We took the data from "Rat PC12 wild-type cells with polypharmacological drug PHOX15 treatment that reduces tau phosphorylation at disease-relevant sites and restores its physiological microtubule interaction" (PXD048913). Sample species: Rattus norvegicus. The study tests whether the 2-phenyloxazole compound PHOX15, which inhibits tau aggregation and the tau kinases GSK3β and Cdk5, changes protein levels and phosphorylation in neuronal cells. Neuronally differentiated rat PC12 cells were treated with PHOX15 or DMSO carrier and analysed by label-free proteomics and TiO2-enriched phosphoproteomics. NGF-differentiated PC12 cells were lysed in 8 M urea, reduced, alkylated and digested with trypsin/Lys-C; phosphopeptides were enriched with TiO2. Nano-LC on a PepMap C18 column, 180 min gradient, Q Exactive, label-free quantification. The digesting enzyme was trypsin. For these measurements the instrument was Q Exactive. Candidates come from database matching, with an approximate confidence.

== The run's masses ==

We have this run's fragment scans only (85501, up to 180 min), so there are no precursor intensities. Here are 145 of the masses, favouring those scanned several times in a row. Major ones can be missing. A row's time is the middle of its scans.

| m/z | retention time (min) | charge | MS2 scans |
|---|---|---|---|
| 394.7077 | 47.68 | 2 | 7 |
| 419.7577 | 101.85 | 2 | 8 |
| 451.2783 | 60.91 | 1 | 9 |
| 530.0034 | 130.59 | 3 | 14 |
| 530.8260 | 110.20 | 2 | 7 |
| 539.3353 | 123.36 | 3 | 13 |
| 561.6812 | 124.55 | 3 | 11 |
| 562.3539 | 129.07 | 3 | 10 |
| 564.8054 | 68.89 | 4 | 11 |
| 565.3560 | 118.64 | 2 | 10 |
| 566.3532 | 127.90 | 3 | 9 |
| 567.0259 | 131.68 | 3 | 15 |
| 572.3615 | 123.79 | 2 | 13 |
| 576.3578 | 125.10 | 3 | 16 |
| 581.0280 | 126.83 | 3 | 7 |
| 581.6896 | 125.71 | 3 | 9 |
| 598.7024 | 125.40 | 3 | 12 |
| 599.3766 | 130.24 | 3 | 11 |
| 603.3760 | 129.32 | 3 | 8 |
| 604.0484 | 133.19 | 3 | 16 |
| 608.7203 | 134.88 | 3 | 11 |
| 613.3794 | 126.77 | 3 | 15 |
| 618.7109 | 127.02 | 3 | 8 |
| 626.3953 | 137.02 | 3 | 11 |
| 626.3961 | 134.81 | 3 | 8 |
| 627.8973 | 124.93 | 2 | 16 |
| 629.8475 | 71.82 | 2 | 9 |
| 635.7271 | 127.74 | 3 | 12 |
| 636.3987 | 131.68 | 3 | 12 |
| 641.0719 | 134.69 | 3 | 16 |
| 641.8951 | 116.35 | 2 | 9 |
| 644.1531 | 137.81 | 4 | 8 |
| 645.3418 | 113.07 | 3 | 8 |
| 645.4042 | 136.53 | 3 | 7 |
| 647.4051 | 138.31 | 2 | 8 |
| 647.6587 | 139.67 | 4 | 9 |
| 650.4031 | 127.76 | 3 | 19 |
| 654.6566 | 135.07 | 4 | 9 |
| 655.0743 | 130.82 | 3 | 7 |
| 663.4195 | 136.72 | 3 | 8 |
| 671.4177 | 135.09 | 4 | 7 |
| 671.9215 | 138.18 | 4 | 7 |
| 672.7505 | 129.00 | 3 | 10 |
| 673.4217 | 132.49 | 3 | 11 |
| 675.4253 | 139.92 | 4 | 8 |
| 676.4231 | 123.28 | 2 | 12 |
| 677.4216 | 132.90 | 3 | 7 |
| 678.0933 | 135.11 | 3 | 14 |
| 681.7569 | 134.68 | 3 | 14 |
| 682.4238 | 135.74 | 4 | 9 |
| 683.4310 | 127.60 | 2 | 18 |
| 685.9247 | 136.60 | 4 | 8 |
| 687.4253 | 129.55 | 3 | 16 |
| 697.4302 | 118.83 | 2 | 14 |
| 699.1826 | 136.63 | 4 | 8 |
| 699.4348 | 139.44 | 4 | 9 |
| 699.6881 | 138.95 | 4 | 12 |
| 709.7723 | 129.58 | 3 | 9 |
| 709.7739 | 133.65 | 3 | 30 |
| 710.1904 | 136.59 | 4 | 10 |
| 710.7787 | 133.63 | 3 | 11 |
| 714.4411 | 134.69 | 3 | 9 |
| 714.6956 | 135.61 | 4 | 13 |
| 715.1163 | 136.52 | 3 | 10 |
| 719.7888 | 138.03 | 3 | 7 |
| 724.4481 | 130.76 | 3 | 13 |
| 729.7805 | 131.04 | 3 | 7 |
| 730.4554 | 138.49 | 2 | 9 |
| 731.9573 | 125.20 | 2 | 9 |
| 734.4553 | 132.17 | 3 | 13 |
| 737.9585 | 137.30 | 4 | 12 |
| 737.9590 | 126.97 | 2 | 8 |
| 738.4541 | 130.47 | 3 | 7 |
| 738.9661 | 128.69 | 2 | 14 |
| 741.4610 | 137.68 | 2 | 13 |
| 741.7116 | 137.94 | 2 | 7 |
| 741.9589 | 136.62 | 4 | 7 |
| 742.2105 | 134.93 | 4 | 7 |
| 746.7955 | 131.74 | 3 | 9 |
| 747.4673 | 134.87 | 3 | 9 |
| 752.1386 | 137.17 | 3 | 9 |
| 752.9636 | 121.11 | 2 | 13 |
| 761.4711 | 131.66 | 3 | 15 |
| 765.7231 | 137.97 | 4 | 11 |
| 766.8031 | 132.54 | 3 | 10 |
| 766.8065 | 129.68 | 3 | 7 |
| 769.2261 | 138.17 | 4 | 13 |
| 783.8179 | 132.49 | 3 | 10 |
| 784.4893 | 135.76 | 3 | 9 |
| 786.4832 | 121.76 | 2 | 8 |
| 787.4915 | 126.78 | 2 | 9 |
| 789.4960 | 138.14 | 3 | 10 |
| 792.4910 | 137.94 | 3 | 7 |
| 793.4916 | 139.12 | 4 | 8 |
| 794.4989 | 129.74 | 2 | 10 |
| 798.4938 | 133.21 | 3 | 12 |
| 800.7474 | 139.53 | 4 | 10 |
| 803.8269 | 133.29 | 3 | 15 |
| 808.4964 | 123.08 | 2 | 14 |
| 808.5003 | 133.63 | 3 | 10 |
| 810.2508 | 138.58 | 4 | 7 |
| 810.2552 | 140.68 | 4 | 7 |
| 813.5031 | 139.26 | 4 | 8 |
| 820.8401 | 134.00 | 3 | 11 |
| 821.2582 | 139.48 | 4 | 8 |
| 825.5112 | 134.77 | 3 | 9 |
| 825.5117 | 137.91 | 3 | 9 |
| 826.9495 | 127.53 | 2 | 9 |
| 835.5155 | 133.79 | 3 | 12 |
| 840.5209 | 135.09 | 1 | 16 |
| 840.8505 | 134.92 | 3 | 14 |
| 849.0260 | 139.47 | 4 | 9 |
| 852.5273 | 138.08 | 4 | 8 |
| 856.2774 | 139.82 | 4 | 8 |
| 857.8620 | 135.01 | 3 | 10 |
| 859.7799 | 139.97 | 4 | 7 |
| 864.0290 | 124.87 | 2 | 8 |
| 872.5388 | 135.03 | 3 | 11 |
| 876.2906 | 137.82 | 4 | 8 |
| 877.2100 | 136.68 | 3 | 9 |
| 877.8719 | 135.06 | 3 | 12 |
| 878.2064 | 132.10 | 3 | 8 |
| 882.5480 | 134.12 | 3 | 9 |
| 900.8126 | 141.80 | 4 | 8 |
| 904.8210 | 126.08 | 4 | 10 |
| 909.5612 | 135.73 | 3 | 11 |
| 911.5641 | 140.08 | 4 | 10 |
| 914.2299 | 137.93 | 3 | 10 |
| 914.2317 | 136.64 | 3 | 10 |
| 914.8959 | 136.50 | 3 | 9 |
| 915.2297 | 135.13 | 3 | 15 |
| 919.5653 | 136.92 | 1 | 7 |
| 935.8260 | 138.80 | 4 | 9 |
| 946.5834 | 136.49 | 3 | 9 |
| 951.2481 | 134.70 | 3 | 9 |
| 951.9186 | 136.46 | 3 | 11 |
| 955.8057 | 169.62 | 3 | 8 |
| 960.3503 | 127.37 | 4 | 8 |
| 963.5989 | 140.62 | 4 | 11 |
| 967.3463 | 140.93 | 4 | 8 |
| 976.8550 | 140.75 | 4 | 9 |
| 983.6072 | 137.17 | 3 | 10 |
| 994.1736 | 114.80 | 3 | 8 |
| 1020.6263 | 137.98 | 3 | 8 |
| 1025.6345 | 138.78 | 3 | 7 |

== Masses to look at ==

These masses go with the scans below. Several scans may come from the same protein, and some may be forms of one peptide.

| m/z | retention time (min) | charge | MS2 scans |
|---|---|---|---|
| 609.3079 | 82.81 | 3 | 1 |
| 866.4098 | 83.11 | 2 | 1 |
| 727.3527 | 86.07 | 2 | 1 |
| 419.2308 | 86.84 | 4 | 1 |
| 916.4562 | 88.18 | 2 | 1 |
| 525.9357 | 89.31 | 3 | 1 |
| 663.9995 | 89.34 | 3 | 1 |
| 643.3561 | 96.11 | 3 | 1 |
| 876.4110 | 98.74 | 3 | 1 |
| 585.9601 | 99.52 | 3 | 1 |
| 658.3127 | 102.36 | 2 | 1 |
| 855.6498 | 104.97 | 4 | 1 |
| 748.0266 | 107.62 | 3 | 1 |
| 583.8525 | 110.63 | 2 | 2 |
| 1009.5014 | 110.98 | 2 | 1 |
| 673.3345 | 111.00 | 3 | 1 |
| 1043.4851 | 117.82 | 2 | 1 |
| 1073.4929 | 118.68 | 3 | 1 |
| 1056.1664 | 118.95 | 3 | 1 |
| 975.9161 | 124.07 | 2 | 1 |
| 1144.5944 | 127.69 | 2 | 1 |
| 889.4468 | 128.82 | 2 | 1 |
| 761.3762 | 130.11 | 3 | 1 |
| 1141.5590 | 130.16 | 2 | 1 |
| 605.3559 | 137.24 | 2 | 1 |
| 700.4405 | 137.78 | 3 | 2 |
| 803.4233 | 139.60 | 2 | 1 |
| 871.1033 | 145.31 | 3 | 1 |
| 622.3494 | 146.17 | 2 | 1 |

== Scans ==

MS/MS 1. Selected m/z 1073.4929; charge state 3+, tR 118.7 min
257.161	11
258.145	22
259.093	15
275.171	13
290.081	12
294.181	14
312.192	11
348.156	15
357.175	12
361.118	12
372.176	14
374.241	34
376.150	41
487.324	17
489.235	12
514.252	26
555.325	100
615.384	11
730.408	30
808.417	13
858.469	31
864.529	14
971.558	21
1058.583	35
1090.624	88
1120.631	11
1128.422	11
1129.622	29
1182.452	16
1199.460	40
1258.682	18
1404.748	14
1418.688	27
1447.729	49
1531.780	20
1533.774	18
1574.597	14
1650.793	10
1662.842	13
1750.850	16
First choice: YMNC[Carbamidomethyl]GQTC[Carbamidomethyl]IAPDYILC[Carbamidomethyl]EASLQDQIVQK
Reliability: high, 99%
Source protein: a variant or close relative of Aldehyde dehydrogenase family 3 member A2 (Aldh3a2, P30839)
Peak identities:
376.150  internal PDY
1199.460  b_10
1058.583  y_9
374.241  y_3
858.469  y_7
730.408  y_6
1129.622  y_10
1418.688  y_12
258.145  y_2-NH3
971.558  y_8
1531.780  y_13
1258.682  y_11
487.324  y_4
1182.452  b_10-NH3
1574.597  b_13
275.171  y_2
361.118  internal C[Carbamidomethyl]EA
290.081  internal C[Carbamidomethyl]E
357.175  internal LQD
489.235  internal PDYI
257.161  y_2-H2O
615.384  y_5
1128.422  b_9

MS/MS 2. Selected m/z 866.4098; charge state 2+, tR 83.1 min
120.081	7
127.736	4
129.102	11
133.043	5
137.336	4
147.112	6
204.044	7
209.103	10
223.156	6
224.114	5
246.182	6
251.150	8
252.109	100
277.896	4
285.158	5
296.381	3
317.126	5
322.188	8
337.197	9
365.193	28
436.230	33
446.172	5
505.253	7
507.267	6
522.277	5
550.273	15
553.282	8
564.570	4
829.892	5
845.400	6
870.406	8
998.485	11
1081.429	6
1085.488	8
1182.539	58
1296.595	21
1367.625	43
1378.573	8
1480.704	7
First choice: [Carbamyl]-AHIANPSGASTEC[Carbamidomethyl]FVK
Reliability: fairly high, 90%
Source protein: Filamin B (Flnb, A0A0G2JXT8)
Peak identities:
252.109  b_2
1182.539  y_11
1367.625  y_13
436.230  b_4
365.193  b_3
1296.595  y_12
550.273  b_5
129.102  y_1-H2O
337.197  a_3
251.150  internal HI
553.282  y_4
1085.488  y_10
322.188  internal HIA
870.406  y_7
1480.704  y_14
120.081  imm. F
845.400  b_9-NH3
147.112  y_1
246.182  y_2
223.156  internal HI-CO
133.043  imm. C(cam)
224.114  a_2
522.277  a_5

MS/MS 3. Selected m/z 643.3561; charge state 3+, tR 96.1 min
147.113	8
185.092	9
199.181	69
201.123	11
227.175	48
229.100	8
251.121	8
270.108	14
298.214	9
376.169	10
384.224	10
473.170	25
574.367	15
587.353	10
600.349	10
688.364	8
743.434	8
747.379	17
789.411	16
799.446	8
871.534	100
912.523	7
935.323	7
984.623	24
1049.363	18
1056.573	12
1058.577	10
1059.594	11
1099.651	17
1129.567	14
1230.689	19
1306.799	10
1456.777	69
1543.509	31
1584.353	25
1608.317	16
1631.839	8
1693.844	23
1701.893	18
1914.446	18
First choice: IIASSPEMDLPTVSALRK
Reliability: high, 99%
Source protein: Pyrroline-5-carboxylate reductase 2 (Pycr2, Q6AY23)
Peak identities:
871.534  y_8
199.181  a_2
1456.777  y_13
227.175  b_2
473.170  internal PEMD
984.623  y_9
1230.689  y_11
1701.893  y_16
1099.651  y_10
574.367  y_5
201.123  internal TV
185.092  internal SP
298.214  b_3
147.113  y_1
Probably mixed in: DMHGDSEYNIMFGPDIC[Carbamidomethyl]GPGTKK (4+), giving y_6 587.353, y_7 747.379, b_8 935.323, b_9 1049.363, y_11 1129.567

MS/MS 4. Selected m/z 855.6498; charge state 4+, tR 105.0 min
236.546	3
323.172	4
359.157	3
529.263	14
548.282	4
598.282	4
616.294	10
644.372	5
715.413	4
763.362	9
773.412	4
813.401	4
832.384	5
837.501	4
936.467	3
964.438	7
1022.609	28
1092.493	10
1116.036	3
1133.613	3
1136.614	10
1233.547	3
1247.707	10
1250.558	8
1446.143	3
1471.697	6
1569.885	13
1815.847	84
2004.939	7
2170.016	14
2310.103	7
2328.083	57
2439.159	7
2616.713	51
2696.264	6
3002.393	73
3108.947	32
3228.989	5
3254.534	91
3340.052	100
First choice: KDDGISFSNQTGPAWAGSERDYTYEELLNR
Reliability: fairly high, 90%
Source protein: Eukaryotic translation initiation factor 2 subunit 2 (Eif2s2, A6KI11)
Peak identities:
1815.847  y_15
2328.083  y_20
2170.016  y_18
529.263  b_5
616.294  b_6
1092.493  b_10
763.362  b_7
1250.558  b_12
2310.103  y_20-H2O
964.438  b_9
1471.697  y_11
644.372  y_5
832.384  b_8-H2O
598.282  b_6-H2O
773.412  y_6
1446.143  y_25^2
1233.547  b_12-NH3
359.157  b_3
936.467  y_7
Probably mixed in: GAAAAAAGQAGTVPPGAPGAPPLPGMAIVK (3+), giving y_7 715.413, y_10 1022.609, y_13 1247.707, y_17 1569.885

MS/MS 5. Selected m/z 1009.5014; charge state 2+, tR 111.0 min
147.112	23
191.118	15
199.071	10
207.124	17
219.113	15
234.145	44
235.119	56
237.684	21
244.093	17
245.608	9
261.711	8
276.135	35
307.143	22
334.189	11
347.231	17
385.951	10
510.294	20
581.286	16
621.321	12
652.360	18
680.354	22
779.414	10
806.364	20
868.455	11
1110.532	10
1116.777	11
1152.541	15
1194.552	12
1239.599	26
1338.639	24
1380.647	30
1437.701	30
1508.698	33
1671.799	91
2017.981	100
First choice: AFGAPHVVEDEIDQYLSK
Reliability: high, 99%
Source protein: Nuclear protein localization protein 4 homolog (Nploc4, Q9ES54)
Peak identities:
2017.981  precursor
1671.799  y_14
235.119  internal PH
234.145  y_2
276.135  b_3
1508.698  b_14
1380.647  b_13
1437.701  y_12
1338.639  y_11
147.112  y_1
680.354  b_7
510.294  y_4
652.360  a_7
244.093  internal DQ
347.231  y_3
207.124  internal PH-CO
581.286  b_6
191.118  a_2
1152.541  b_11
219.113  b_2
621.321  y_5-NH3
334.189  internal PHV
1110.532  y_9
779.414  b_8

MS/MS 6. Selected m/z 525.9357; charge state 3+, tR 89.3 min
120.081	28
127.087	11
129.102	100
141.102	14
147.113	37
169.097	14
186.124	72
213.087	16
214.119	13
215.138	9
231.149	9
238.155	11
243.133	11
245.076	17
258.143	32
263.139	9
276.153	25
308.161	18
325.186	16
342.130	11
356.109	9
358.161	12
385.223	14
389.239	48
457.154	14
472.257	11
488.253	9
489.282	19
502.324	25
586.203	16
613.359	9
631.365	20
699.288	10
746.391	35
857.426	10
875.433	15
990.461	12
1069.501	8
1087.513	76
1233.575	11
First choice: NVKFPDEDEILEK
Reliability: high, 99%
Source protein: Eukaryotic translation initiation factor 2 subunit 2 (Eif2s2, A6KI11)
Peak identities:
129.102  y_1-H2O
1087.513  y_9
186.124  a_2
389.239  y_3
147.113  y_1
746.391  y_6
258.143  y_2-H2O
120.081  imm. F
502.324  y_4
276.153  y_2
631.365  y_5
489.282  b_4
245.076  internal DE
213.087  internal PD
325.186  b_3-NH3
875.433  y_7
457.154  internal PDED
214.119  b_2
990.461  y_8
358.161  internal DEI
472.257  b_4-NH3
243.133  internal EI
342.130  internal PDE
857.426  y_7-H2O
488.253  internal KFPD
613.359  y_5-H2O
215.138  internal EI-CO
1069.501  y_9-H2O

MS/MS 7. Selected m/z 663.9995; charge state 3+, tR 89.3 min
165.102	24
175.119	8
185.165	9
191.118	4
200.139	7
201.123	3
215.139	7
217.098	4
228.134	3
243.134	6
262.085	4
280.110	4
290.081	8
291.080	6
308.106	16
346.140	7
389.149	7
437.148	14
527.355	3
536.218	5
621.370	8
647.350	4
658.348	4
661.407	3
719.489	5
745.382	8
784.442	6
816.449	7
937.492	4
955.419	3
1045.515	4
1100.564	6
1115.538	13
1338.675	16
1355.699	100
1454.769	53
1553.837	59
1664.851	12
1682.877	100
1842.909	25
First choice: FC[Carbamidomethyl]EVVPGRNDTAENLLR
Reliability: high, 99%
Source protein: Inositol-3-phosphate synthase 1 (Isyna1, Q6AYK3)
Peak identities:
1682.877  y_15
1355.699  y_12
1553.837  y_14
1454.769  y_13
1842.909  y_16
308.106  b_2
1338.675  y_12-NH3
437.148  b_3
290.081  internal C[Carbamidomethyl]E
175.119  y_1
200.139  internal NL-CO
816.449  y_7
389.149  internal C[Carbamidomethyl]EV
536.218  b_4
280.110  a_2
262.085  internal C[Carbamidomethyl]E-CO
228.134  internal NL

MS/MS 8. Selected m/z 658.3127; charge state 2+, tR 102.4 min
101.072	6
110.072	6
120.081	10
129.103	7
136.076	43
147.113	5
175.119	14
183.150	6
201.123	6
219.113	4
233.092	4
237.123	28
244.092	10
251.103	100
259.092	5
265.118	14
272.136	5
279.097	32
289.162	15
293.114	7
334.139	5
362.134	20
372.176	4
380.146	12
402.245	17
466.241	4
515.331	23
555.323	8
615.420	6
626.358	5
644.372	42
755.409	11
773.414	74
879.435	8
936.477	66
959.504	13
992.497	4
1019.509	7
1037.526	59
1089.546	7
Relative to scan 4, the neutral mass is about 2103.96 Da lighter. The peaks in common include scan 4's y_5, y_6 and y_7.
First choice: DYTYEELLNR
Reliability: high, 99%
Source protein: Eukaryotic translation initiation factor 2 subunit 2 (Eif2s2, A6KI11)
Peak identities:
251.103  a_2
773.414  y_6
936.477  y_7
1037.526  y_8
136.076  imm. Y
644.372  y_5
279.097  b_2
237.123  internal YT-CO
515.331  y_4
362.134  b_3-H2O
402.245  y_3
289.162  y_2
175.119  y_1
265.118  internal YT
380.146  b_3
755.409  y_6-H2O
1019.509  y_8-H2O
293.114  internal YE
272.136  y_2-NH3
626.358  y_5-H2O
259.092  internal EE
372.176  internal EEL

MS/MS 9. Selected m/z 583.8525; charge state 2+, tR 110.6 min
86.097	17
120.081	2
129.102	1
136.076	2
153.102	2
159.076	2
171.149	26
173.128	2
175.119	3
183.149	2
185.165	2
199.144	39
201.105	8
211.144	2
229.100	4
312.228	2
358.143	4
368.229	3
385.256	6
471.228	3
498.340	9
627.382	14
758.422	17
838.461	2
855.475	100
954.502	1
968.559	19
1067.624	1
First choice: VVLPMELPIR
Reliability: high, 99%
Source protein: Cytochrome c oxidase subunit 2 (Mt-co2, P00406)
Peak identities:
855.475  y_7
199.144  b_2
171.149  a_2
968.559  y_8
758.422  y_6
86.097  imm. L/I
627.382  y_5
498.340  y_4
201.105  internal PM-CO
385.256  y_3
229.100  internal PM
358.143  internal PME
175.119  y_1
368.229  y_3-NH3
471.228  internal LPME
183.149  internal LP-CO
211.144  internal LP
312.228  b_3
1067.624  y_9

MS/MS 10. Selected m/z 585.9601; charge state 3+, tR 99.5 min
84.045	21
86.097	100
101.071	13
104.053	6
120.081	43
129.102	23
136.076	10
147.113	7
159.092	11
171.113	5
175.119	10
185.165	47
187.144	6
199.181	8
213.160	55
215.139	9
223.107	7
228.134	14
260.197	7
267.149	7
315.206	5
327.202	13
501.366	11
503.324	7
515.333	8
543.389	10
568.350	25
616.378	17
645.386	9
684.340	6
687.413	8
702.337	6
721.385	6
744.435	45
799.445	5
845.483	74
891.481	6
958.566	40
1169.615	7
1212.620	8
First choice: FFQLC[Carbamidomethyl]SDNVWGVRK
Reliability: low, 60%
Source protein: Serine/threonine-protein phosphatase 4 regulatory subunit 1 (Ppp4r1, Q8VI02), if the peptide is right
Peak identities:
86.097  imm. L/I
120.081  imm. F
129.102  y_1-H2O
84.045  imm. Q-NH3
101.071  imm. Q
159.092  imm. W
645.386  y_5
267.149  a_2
147.113  y_1
Probably mixed in: VLITGATGLLGR (2+), giving y_1 175.119, b_2 213.160, y_5 515.333, y_6 616.378, y_7 687.413, y_8 744.435, y_9 845.483, y_10 958.566

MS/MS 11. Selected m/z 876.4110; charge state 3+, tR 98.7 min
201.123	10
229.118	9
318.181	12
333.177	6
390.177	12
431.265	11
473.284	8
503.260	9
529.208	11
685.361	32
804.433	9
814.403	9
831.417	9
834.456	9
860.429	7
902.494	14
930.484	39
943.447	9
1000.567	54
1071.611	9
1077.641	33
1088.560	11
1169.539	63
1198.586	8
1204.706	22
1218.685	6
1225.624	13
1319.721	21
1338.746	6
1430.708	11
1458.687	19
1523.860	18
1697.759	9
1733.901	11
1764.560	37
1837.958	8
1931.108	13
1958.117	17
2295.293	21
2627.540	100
First choice: YPDRWIVPGGGMEPEEEPDGAAVR
Reliability: fairly high, 90%
Source protein: Diphosphoinositol polyphosphate phosphohydrolase 3-alpha (Nudt11, D3ZYH3)
Peak identities:
1169.539  y_11
930.484  b_7
685.361  y_7
1458.687  b_13
902.494  a_7
529.208  internal PGGGME
943.447  y_9
814.403  y_8
1697.759  y_17
831.417  b_6
1198.586  b_11
473.284  y_5

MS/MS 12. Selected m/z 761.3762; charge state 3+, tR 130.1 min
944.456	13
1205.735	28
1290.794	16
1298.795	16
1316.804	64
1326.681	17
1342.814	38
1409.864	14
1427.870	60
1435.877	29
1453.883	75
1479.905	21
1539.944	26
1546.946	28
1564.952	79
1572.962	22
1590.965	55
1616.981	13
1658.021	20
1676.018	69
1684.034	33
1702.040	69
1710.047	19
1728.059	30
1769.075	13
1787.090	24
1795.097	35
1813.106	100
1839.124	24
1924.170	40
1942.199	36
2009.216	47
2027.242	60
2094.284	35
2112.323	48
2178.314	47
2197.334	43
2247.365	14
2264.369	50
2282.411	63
First choice: DGSYAVTYVPLTAGMYTLTMK
Reliability: low, 60%
Source protein: Filamin B (Flnb, A0A0G2JXT8), if the peptide is right
Peak identities:
1326.681  y_12
944.456  y_8

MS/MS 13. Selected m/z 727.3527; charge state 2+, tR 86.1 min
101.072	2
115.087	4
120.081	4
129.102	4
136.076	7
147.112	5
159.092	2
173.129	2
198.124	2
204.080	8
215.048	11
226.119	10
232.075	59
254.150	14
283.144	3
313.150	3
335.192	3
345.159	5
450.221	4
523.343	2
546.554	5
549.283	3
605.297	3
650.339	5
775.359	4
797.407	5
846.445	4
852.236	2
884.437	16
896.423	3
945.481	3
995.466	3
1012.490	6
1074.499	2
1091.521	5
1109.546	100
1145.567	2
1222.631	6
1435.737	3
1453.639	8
First choice: AC[Carbamidomethyl]IPQSFTVDTSK
Reliability: high, 99%
Source protein: Filamin B (Flnb, A0A0G2JXT8)
Peak identities:
1109.546  y_10
232.075  b_2
884.437  y_8
226.119  internal PQ
204.080  a_2
1222.631  y_11
1012.490  y_9
797.407  y_7
650.339  y_6
1091.521  y_10-H2O
147.112  y_1
345.159  b_3
450.221  y_4
120.081  imm. F
129.102  y_1-H2O
335.192  y_3
995.466  y_9-NH3
313.150  internal PQS
549.283  y_5
198.124  internal PQ-CO
101.072  imm. Q

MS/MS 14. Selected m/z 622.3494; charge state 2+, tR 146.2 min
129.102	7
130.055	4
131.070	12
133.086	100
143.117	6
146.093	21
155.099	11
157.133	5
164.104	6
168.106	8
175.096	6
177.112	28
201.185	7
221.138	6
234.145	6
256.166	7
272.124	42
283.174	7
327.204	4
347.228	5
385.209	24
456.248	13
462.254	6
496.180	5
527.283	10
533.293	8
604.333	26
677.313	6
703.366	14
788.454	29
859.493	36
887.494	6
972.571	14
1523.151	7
First choice: [Carbamyl]-DILAAIAADLSK
Reliability: fairly high, 85%
Source protein: Aldehyde dehydrogenase family 3 member A2 (Aldh3a2, P30839)
Peak identities:
272.124  b_2
859.493  y_9
788.454  y_8
604.333  y_6
385.209  b_3
972.571  y_10
456.248  b_4
527.283  b_5
533.293  y_5
129.102  y_1-H2O
256.166  internal LAA
462.254  y_4
234.145  y_2
347.228  y_3
327.204  internal AAIA

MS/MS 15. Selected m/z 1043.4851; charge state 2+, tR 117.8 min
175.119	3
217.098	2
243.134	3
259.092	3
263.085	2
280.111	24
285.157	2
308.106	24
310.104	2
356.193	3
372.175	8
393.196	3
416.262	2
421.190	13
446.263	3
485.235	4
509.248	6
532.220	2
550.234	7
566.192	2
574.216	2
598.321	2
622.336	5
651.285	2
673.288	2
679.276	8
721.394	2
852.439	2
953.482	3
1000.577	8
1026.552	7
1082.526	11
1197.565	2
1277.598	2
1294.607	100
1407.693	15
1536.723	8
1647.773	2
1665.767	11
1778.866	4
First choice: C[Carbamidomethyl]FIEEIPDETMVIGNYR
Reliability: high, 99%
Source protein: Transmembrane emp24 domain-containing protein 9 (Tmed9, Q5I0E7)
Peak identities:
1294.607  y_11
280.111  a_2
308.106  b_2
1407.693  y_12
421.190  b_3
1082.526  y_9
1665.767  y_14
372.175  internal IEE
1536.723  y_13
679.276  b_5
550.234  b_4
509.248  y_4
622.336  y_5
1778.866  y_15
953.482  y_8
243.134  internal IE
259.092  internal EE
175.119  y_1
393.196  a_3
285.157  internal IGN
1647.773  y_14-H2O
1277.598  y_11-NH3
673.288  internal PDETMV
721.394  y_6
574.216  internal PDETM
532.220  b_4-H2O
852.439  y_7
1197.565  y_10
651.285  a_5

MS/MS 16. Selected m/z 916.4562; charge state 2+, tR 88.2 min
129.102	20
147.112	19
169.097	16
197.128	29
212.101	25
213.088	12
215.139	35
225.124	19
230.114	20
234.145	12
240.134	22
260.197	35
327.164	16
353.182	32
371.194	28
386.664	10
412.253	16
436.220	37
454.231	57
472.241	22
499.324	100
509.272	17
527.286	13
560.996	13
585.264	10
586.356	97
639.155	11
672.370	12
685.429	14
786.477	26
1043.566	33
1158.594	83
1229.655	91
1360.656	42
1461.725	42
First choice: ELQTMADQETVSPAAIK
Reliability: high, 99%
Source protein: a variant or close relative of Pyrroline-5-carboxylate reductase 2 (Pycr2, Q6AY23)
Peak identities:
499.324  y_5
586.356  y_6
1229.655  y_12
1158.594  y_11
454.231  b_4-H2O
1360.656  y_13
1461.725  y_14
260.197  y_2
215.139  a_2
1043.566  y_10
353.182  b_3-H2O
371.194  b_3
786.477  y_8
212.101  internal QT-H2O
240.134  internal PAA
472.241  b_4
129.102  y_1-H2O
230.114  internal QT
225.124  b_2-H2O
147.112  y_1
327.164  internal SPAA
169.097  internal PA
685.429  y_7
585.264  b_5-H2O

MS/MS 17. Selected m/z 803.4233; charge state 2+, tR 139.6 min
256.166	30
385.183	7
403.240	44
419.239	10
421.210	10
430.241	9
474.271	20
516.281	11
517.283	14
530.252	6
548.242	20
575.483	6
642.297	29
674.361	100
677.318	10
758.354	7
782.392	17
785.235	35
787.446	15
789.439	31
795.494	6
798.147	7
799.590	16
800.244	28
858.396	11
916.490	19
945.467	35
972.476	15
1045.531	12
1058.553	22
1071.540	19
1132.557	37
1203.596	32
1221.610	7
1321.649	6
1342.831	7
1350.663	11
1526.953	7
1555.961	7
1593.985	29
First choice: [Carbamyl]-VLFASEEIPASPFR
Reliability: fairly high, 90%
Source protein: Filamin B (Flnb, A0A0G2JXT8)
Peak identities:
674.361  y_6
1132.557  y_10
1203.596  y_11
256.166  b_2
474.271  b_4
916.490  y_8
787.446  y_7
1045.531  y_9
1350.663  y_12
419.239  y_3

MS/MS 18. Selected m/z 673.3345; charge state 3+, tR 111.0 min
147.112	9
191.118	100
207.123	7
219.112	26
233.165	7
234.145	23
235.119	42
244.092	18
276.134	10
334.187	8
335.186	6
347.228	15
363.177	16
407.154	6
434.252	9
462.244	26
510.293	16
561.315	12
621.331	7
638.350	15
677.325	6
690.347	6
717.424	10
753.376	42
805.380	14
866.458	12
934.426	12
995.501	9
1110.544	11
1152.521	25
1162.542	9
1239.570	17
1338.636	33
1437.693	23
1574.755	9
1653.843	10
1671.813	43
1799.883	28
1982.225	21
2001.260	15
The same neutral mass as scan 5, in a different charge state and at about the same time. Shared peaks include that scan's y_1, y_2, y_3, y_4, y_9, y_11, y_12 and y_14.
First choice: AFGAPHVVEDEIDQYLSK
Reliability: high, 99%
Source protein: Nuclear protein localization protein 4 homolog (Nploc4, Q9ES54)
Peak identities:
191.118  a_2
1671.813  y_14
753.376  y_6
235.119  internal PH
1338.636  y_11
1799.883  y_16
219.112  b_2
1152.521  b_11
1437.693  y_12
234.145  y_2
244.092  internal DQ
1239.570  y_10
510.293  y_4
363.177  internal GAPH
347.228  y_3
638.350  y_5
866.458  y_7
1110.544  y_9
276.134  b_3
147.112  y_1
1574.755  y_13
995.501  y_8
334.187  internal PHV
207.123  internal PH-CO
621.331  y_5-NH3
677.325  internal PHVVED
407.154  internal DQY

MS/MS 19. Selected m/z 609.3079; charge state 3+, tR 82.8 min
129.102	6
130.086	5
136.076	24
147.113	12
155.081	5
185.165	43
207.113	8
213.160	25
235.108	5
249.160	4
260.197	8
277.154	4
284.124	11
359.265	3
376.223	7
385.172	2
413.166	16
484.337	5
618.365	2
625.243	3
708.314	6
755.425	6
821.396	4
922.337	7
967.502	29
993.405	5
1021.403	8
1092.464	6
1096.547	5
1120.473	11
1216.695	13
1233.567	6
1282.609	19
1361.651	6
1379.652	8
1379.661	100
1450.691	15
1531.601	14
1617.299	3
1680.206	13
First choice: VLYAPGEEPDHC[Carbamidomethyl]VVIK
Reliability: high, 99%
Source protein: Inositol-3-phosphate synthase 1 (Isyna1, Q6AYK3)
Peak identities:
1379.661  y_12
185.165  a_2
967.502  y_8
213.160  b_2
136.076  imm. Y
1282.609  y_11
413.166  internal PGEE
1450.691  y_13
147.113  y_1
284.124  internal PGE
260.197  y_2
207.113  internal YA-CO
376.223  b_3
708.314  internal PDHC[Carbamidomethyl]VV
1361.651  y_12-H2O
755.425  y_6
129.102  y_1-H2O
235.108  internal YA
130.086  y_1-NH3
1096.547  y_9
155.081  internal PG
249.160  internal LY-CO
277.154  internal LY
625.243  internal PGEEPD
359.265  y_3
618.365  y_5

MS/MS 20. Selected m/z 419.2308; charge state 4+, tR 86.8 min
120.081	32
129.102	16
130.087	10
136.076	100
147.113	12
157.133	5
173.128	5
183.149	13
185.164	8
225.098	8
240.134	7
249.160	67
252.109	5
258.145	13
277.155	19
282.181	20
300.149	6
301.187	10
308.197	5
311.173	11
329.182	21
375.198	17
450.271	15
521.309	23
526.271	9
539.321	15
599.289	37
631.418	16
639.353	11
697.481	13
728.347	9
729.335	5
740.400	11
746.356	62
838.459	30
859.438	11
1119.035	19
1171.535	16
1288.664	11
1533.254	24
First choice: EKPLALYIFSHNNK
Reliability: high, 99%
Source protein: Aldehyde dehydrogenase family 3 member A2 (Aldh3a2, P30839)
Peak identities:
136.076  imm. Y
249.160  internal LY-CO
746.356  y_6
599.289  y_5
120.081  imm. F
521.309  b_5-H2O
282.181  internal PLA
277.155  internal LY
375.198  y_3
129.102  y_1-H2O
539.321  b_5
450.271  b_4-H2O
258.145  b_2
147.113  y_1
859.438  y_7
130.087  y_1-NH3
728.347  y_6-H2O
225.098  internal SH
240.134  b_2-H2O
300.149  y_5^2
729.335  y_6-NH3
252.109  internal HN

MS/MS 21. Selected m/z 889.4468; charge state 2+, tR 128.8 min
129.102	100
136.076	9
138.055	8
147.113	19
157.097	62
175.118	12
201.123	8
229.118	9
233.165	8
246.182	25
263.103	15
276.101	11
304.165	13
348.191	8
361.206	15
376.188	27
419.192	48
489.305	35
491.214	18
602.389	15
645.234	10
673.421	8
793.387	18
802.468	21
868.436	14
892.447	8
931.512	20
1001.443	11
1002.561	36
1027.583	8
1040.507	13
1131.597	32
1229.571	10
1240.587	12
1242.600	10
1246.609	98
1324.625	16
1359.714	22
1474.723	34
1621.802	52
First choice: [Carbamyl]-IFDIDEAEEAIKDVK
Reliability: fairly high, 85%
Source protein: Eukaryotic translation initiation factor 2 subunit 2 (Eif2s2, A6KI11)
Peak identities:
129.102  a_1
1246.609  y_11
157.097  b_1
1621.802  y_14
419.192  b_3
1002.561  y_9
489.305  y_4
1474.723  y_13
1131.597  y_10
376.188  internal FDI
246.182  y_2
1359.714  y_12
802.468  y_7
931.512  y_8
147.113  y_1
491.214  internal FDID
602.389  y_5
361.206  y_3
263.103  internal FD
304.165  b_2
1229.571  y_11-NH3
229.118  internal DI
201.123  internal DI-CO
673.421  y_6

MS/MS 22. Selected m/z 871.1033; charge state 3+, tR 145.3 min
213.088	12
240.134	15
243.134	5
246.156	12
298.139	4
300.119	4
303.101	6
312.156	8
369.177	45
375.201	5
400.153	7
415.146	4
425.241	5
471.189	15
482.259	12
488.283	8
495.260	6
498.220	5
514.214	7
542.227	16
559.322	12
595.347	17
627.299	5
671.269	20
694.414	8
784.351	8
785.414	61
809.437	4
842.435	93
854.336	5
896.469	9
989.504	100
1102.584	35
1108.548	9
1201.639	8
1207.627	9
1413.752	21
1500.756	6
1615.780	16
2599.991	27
First choice: [Acetyl]-MEPAAEILVDSPDVIFGPEAIEAR
Reliability: high, 99%
Source protein: Inositol-3-phosphate synthase 1 (Isyna1, Q6AYK3)
Peak identities:
989.504  y_9
842.435  y_8
785.414  y_7
369.177  internal EPAA
1102.584  y_10
1413.752  y_13
671.269  b_6
595.347  internal PAAEIL
1615.780  y_15
542.227  b_5
471.189  b_4
240.134  internal PAA
559.322  y_5
213.088  internal PD
246.156  y_2
482.259  internal PAAEI
784.351  b_7
312.156  internal PDV
1201.639  y_11
488.283  y_4
400.153  b_3
1500.756  y_14
303.101  b_2
495.260  y_9^2
243.134  internal EI
425.241  internal PDVI
375.201  y_3
298.139  internal EPA
415.146  internal DSPD
300.119  internal DSP

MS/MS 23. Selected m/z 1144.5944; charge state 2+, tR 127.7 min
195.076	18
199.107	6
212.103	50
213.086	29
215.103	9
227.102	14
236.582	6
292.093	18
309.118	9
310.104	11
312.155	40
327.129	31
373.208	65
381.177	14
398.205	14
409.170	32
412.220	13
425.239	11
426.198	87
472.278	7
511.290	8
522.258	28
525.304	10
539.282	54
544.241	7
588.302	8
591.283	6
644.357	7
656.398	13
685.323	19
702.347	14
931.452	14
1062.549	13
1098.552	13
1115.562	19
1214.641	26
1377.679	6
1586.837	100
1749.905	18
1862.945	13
First choice: NPDVLYPSLNIGSFDLAVPEK
Reliability: fairly high, 90%
Source protein: Alpha-1,3/1,6-mannosyltransferase ALG2 (Alg2, A6KJG8)
Peak identities:
1586.837  y_15
426.198  b_4
373.208  y_3
539.282  b_5
212.103  b_2
312.155  internal PDV
409.170  b_4-NH3
327.129  b_3
213.086  internal PD
522.258  b_5-NH3
685.323  b_6-NH3
1749.905  y_16
195.076  b_2-NH3
398.205  a_4
702.347  b_6
227.102  internal PE
1062.549  y_10
656.398  y_6
412.220  internal PSLN
310.104  b_3-NH3
425.239  internal PDVL
525.304  y_5-H2O
309.118  b_3-H2O
215.103  internal DV
511.290  a_5
588.302  internal PDVLY
472.278  y_4
199.107  internal PE-CO

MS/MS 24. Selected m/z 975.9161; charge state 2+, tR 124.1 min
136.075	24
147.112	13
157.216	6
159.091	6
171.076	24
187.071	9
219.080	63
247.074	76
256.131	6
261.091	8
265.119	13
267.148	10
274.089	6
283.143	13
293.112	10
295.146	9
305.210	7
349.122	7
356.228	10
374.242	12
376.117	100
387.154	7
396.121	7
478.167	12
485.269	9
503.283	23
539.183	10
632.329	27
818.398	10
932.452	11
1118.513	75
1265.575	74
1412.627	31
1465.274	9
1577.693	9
First choice: DMEYFFGENWEEQVK
Reliability: high, 99%
Source protein: Heme oxygenase 2 (Hmox2, P23711)
Peak identities:
376.117  b_3
247.074  b_2
1118.513  y_9
1265.575  y_10
219.080  a_2
1412.627  y_11
632.329  y_5
136.075  imm. Y
503.283  y_4
265.119  internal EY-CO
147.112  y_1
374.242  y_3
932.452  y_7
356.228  y_3-H2O
539.183  b_4
818.398  y_6
267.148  internal FF-CO
293.112  internal EY
485.269  y_4-H2O
295.146  internal FF
187.071  internal GE
261.091  internal ME
387.154  internal EEQ
159.091  imm. W

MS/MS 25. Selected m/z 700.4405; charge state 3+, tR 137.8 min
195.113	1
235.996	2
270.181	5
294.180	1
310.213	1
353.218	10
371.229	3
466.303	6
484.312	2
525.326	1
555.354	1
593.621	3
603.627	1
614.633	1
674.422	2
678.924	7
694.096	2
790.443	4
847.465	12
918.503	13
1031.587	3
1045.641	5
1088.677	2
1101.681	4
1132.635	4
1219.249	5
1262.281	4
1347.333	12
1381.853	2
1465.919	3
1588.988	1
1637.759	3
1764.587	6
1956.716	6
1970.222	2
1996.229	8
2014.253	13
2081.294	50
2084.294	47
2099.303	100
First choice: no confident match

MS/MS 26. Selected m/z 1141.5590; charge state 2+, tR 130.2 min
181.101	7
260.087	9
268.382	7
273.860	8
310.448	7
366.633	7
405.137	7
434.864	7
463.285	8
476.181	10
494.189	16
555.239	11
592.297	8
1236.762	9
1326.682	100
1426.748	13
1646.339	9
First choice: DGSYAVTYVPLTAGMYTLTMK
Reliability: low, 60%
Source protein: Filamin B (Flnb, A0A0G2JXT8), if the peptide is right
Peak identities:
1326.682  y_12
494.189  b_5
476.181  b_5-H2O
260.087  b_3
405.137  b_4-H2O

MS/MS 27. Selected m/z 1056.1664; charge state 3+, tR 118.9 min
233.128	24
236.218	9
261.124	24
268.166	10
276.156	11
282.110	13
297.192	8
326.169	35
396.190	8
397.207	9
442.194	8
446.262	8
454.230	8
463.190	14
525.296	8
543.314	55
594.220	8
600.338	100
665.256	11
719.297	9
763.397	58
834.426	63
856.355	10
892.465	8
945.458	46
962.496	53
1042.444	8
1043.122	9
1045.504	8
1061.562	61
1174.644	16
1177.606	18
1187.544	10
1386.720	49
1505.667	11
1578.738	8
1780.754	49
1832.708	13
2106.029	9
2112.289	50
First choice: DSPYMAFIHPATGDYNPDLVQAYGPGLEK
Reliability: fairly high, 90%
Source protein: Filamin B (Flnb, A0A0G2JXT8)
Peak identities:
600.338  y_6
834.426  y_8
1061.562  y_10
763.397  y_7
543.314  y_5
962.496  y_9
1386.720  y_13
1780.754  b_16
945.458  y_9-NH3
326.169  internal PDL
233.128  internal PY-CO
261.124  internal PY
1174.644  y_11
463.190  b_4
282.110  b_3-H2O
276.156  y_2
665.256  b_6
268.166  internal PGL
397.207  internal PGLE
594.220  b_5
442.194  internal PATGD
446.262  y_4
525.296  y_5-H2O

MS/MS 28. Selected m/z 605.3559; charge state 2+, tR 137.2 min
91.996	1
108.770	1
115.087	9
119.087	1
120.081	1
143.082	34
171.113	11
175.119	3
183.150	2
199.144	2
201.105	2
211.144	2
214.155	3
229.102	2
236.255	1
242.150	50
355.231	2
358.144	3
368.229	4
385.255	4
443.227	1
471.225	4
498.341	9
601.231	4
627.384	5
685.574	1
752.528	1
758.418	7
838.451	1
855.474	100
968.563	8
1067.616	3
Against scan 9, the neutral mass is about 43.01 Da heavier. Shared peaks include scan 9's y_1, y_3, y_4, y_5, y_6, y_7, y_8 and y_9. Shifted by that mass: scan 9's b_2 to 242.150, b_3 to 355.231.
First choice: [Carbamyl]-VVLPMELPIR
Reliability: fairly high, 85%
Source protein: Cytochrome c oxidase subunit 2 (Mt-co2, P00406)
Peak identities:
855.474  y_7
242.150  b_2
143.082  b_1
498.341  y_4
115.087  a_1
968.563  y_8
758.418  y_6
627.384  y_5
471.225  internal LPME
368.229  y_3-NH3
385.255  y_3
214.155  a_2
1067.616  y_9
358.144  internal PME
175.119  y_1
355.231  b_3
201.105  internal PM-CO
229.102  internal PM
183.150  internal LP-CO
211.144  internal LP
838.451  y_7-NH3

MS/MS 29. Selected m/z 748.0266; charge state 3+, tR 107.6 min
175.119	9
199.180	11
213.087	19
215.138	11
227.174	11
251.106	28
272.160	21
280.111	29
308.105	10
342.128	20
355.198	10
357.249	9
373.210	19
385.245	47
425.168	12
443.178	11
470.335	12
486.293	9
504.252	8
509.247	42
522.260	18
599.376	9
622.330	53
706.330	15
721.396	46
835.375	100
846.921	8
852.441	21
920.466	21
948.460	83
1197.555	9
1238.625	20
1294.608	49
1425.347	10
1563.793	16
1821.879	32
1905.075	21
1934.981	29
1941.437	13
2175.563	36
Compared with scan 15, this peptide measures about 156.10 Da heavier. Shared peaks include scan 15's y_1, y_4, y_5, y_6, y_7, y_10 and y_11. Moved by the same mass: that scan's b_4 to 706.330 (b_5 here), b_5 to 835.375 (b_6 here).
First choice: RC[Carbamidomethyl]FIEEIPDETMVIGNYR
Reliability: high, 99%
Source protein: a variant or close relative of Transmembrane emp24 domain-containing protein 9 (Tmed9, Q5I0E7)
Peak identities:
835.375  b_6
948.460  b_7
622.330  y_5
1294.608  y_11
721.396  y_6
509.247  y_4
280.111  internal C[Carbamidomethyl]F-CO
920.466  a_7
852.441  y_7
342.128  internal PDE
213.087  internal PD
706.330  b_5
443.178  internal PDET
308.105  internal C[Carbamidomethyl]F
1197.555  y_10
175.119  y_1

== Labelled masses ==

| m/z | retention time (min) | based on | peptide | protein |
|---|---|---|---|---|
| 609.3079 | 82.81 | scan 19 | VLYAPGEEPDHC[Carbamidomethyl]VVIK | Isyna1 |
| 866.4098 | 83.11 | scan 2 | [Carbamyl]-AHIANPSGASTEC[Carbamidomethyl]FVK | Flnb |
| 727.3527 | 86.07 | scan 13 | AC[Carbamidomethyl]IPQSFTVDTSK | Flnb |
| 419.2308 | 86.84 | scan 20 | EKPLALYIFSHNNK | Aldh3a2 |
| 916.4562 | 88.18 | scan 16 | ELQTMADQETVSPAAIK | a variant or close relative of Pycr2 |
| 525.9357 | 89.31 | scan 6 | NVKFPDEDEILEK | Eif2s2 |
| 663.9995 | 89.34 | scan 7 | FC[Carbamidomethyl]EVVPGRNDTAENLLR | Isyna1 |
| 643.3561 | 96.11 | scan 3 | IIASSPEMDLPTVSALRK | Pycr2 |
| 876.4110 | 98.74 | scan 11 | YPDRWIVPGGGMEPEEEPDGAAVR | Nudt11 |
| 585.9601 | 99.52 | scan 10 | FFQLC[Carbamidomethyl]SDNVWGVRK (uncertain) | Ppp4r1, if the peptide is right |
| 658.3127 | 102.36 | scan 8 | DYTYEELLNR | Eif2s2 |
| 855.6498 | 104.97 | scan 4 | KDDGISFSNQTGPAWAGSERDYTYEELLNR | Eif2s2 |
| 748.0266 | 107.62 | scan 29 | RC[Carbamidomethyl]FIEEIPDETMVIGNYR | a variant or close relative of Tmed9 |
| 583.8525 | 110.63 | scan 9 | VVLPMELPIR | Mt-co2 |
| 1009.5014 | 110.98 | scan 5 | AFGAPHVVEDEIDQYLSK | Nploc4 |
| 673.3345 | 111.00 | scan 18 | AFGAPHVVEDEIDQYLSK | Nploc4 |
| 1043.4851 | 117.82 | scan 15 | C[Carbamidomethyl]FIEEIPDETMVIGNYR | Tmed9 |
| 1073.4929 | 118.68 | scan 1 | YMNC[Carbamidomethyl]GQTC[Carbamidomethyl]IAPDYILC[Carbamidomethyl]EASLQDQIVQK | a variant or close relative of Aldh3a2 |
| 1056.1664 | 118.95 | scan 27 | DSPYMAFIHPATGDYNPDLVQAYGPGLEK | Flnb |
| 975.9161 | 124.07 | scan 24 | DMEYFFGENWEEQVK | Hmox2 |
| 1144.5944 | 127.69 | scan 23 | NPDVLYPSLNIGSFDLAVPEK | Alg2 |
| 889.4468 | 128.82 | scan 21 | [Carbamyl]-IFDIDEAEEAIKDVK | Eif2s2 |
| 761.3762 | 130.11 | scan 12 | DGSYAVTYVPLTAGMYTLTMK (uncertain) | Flnb, if the peptide is right |
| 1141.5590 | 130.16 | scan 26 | DGSYAVTYVPLTAGMYTLTMK (uncertain) | Flnb, if the peptide is right |
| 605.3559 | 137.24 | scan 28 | [Carbamyl]-VVLPMELPIR | Mt-co2 |
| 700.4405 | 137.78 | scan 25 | no label | - |
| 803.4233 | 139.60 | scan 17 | [Carbamyl]-VLFASEEIPASPFR | Flnb |
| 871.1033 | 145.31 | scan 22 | [Acetyl]-MEPAAEILVDSPDVIFGPEAIEAR | Isyna1 |
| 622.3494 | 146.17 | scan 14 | [Carbamyl]-DILAAIAADLSK | Aldh3a2 |

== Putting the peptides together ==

- Scans 1, 14 and 20: 3 peptides of Aldehyde dehydrogenase family 3 member A2 (Aldh3a2, P30839) or of its close relatives.
- Scans 2, 13, 17 and 27: 4 peptides of Filamin B (Flnb, A0A0G2JXT8). These scans cover residues 629-657, 823-836, 1268-1283 and 1437-1449 of its 2602 residues. Scans 12 and 26 may belong here too.
- Scans 3 and 16: 2 peptides of Pyrroline-5-carboxylate reductase 2 (Pycr2, Q6AY23) or of its close relatives.
- Scans 4, 6, 8 and 21: 4 peptides of Eukaryotic translation initiation factor 2 subunit 2 (Eif2s2, A6KI11). These scans cover residues 88-102, 130-142 and 153-182 of its 333 residues.
- Scans 7, 19 and 22: 3 peptides of Inositol-3-phosphate synthase 1 (Isyna1, Q6AYK3). These scans cover residues 1-24, 234-250 and 369-384 of its 557 residues.
- Scans 15 and 29: 2 peptides of Transmembrane emp24 domain-containing protein 9 (Tmed9, Q5I0E7) or of its close relatives.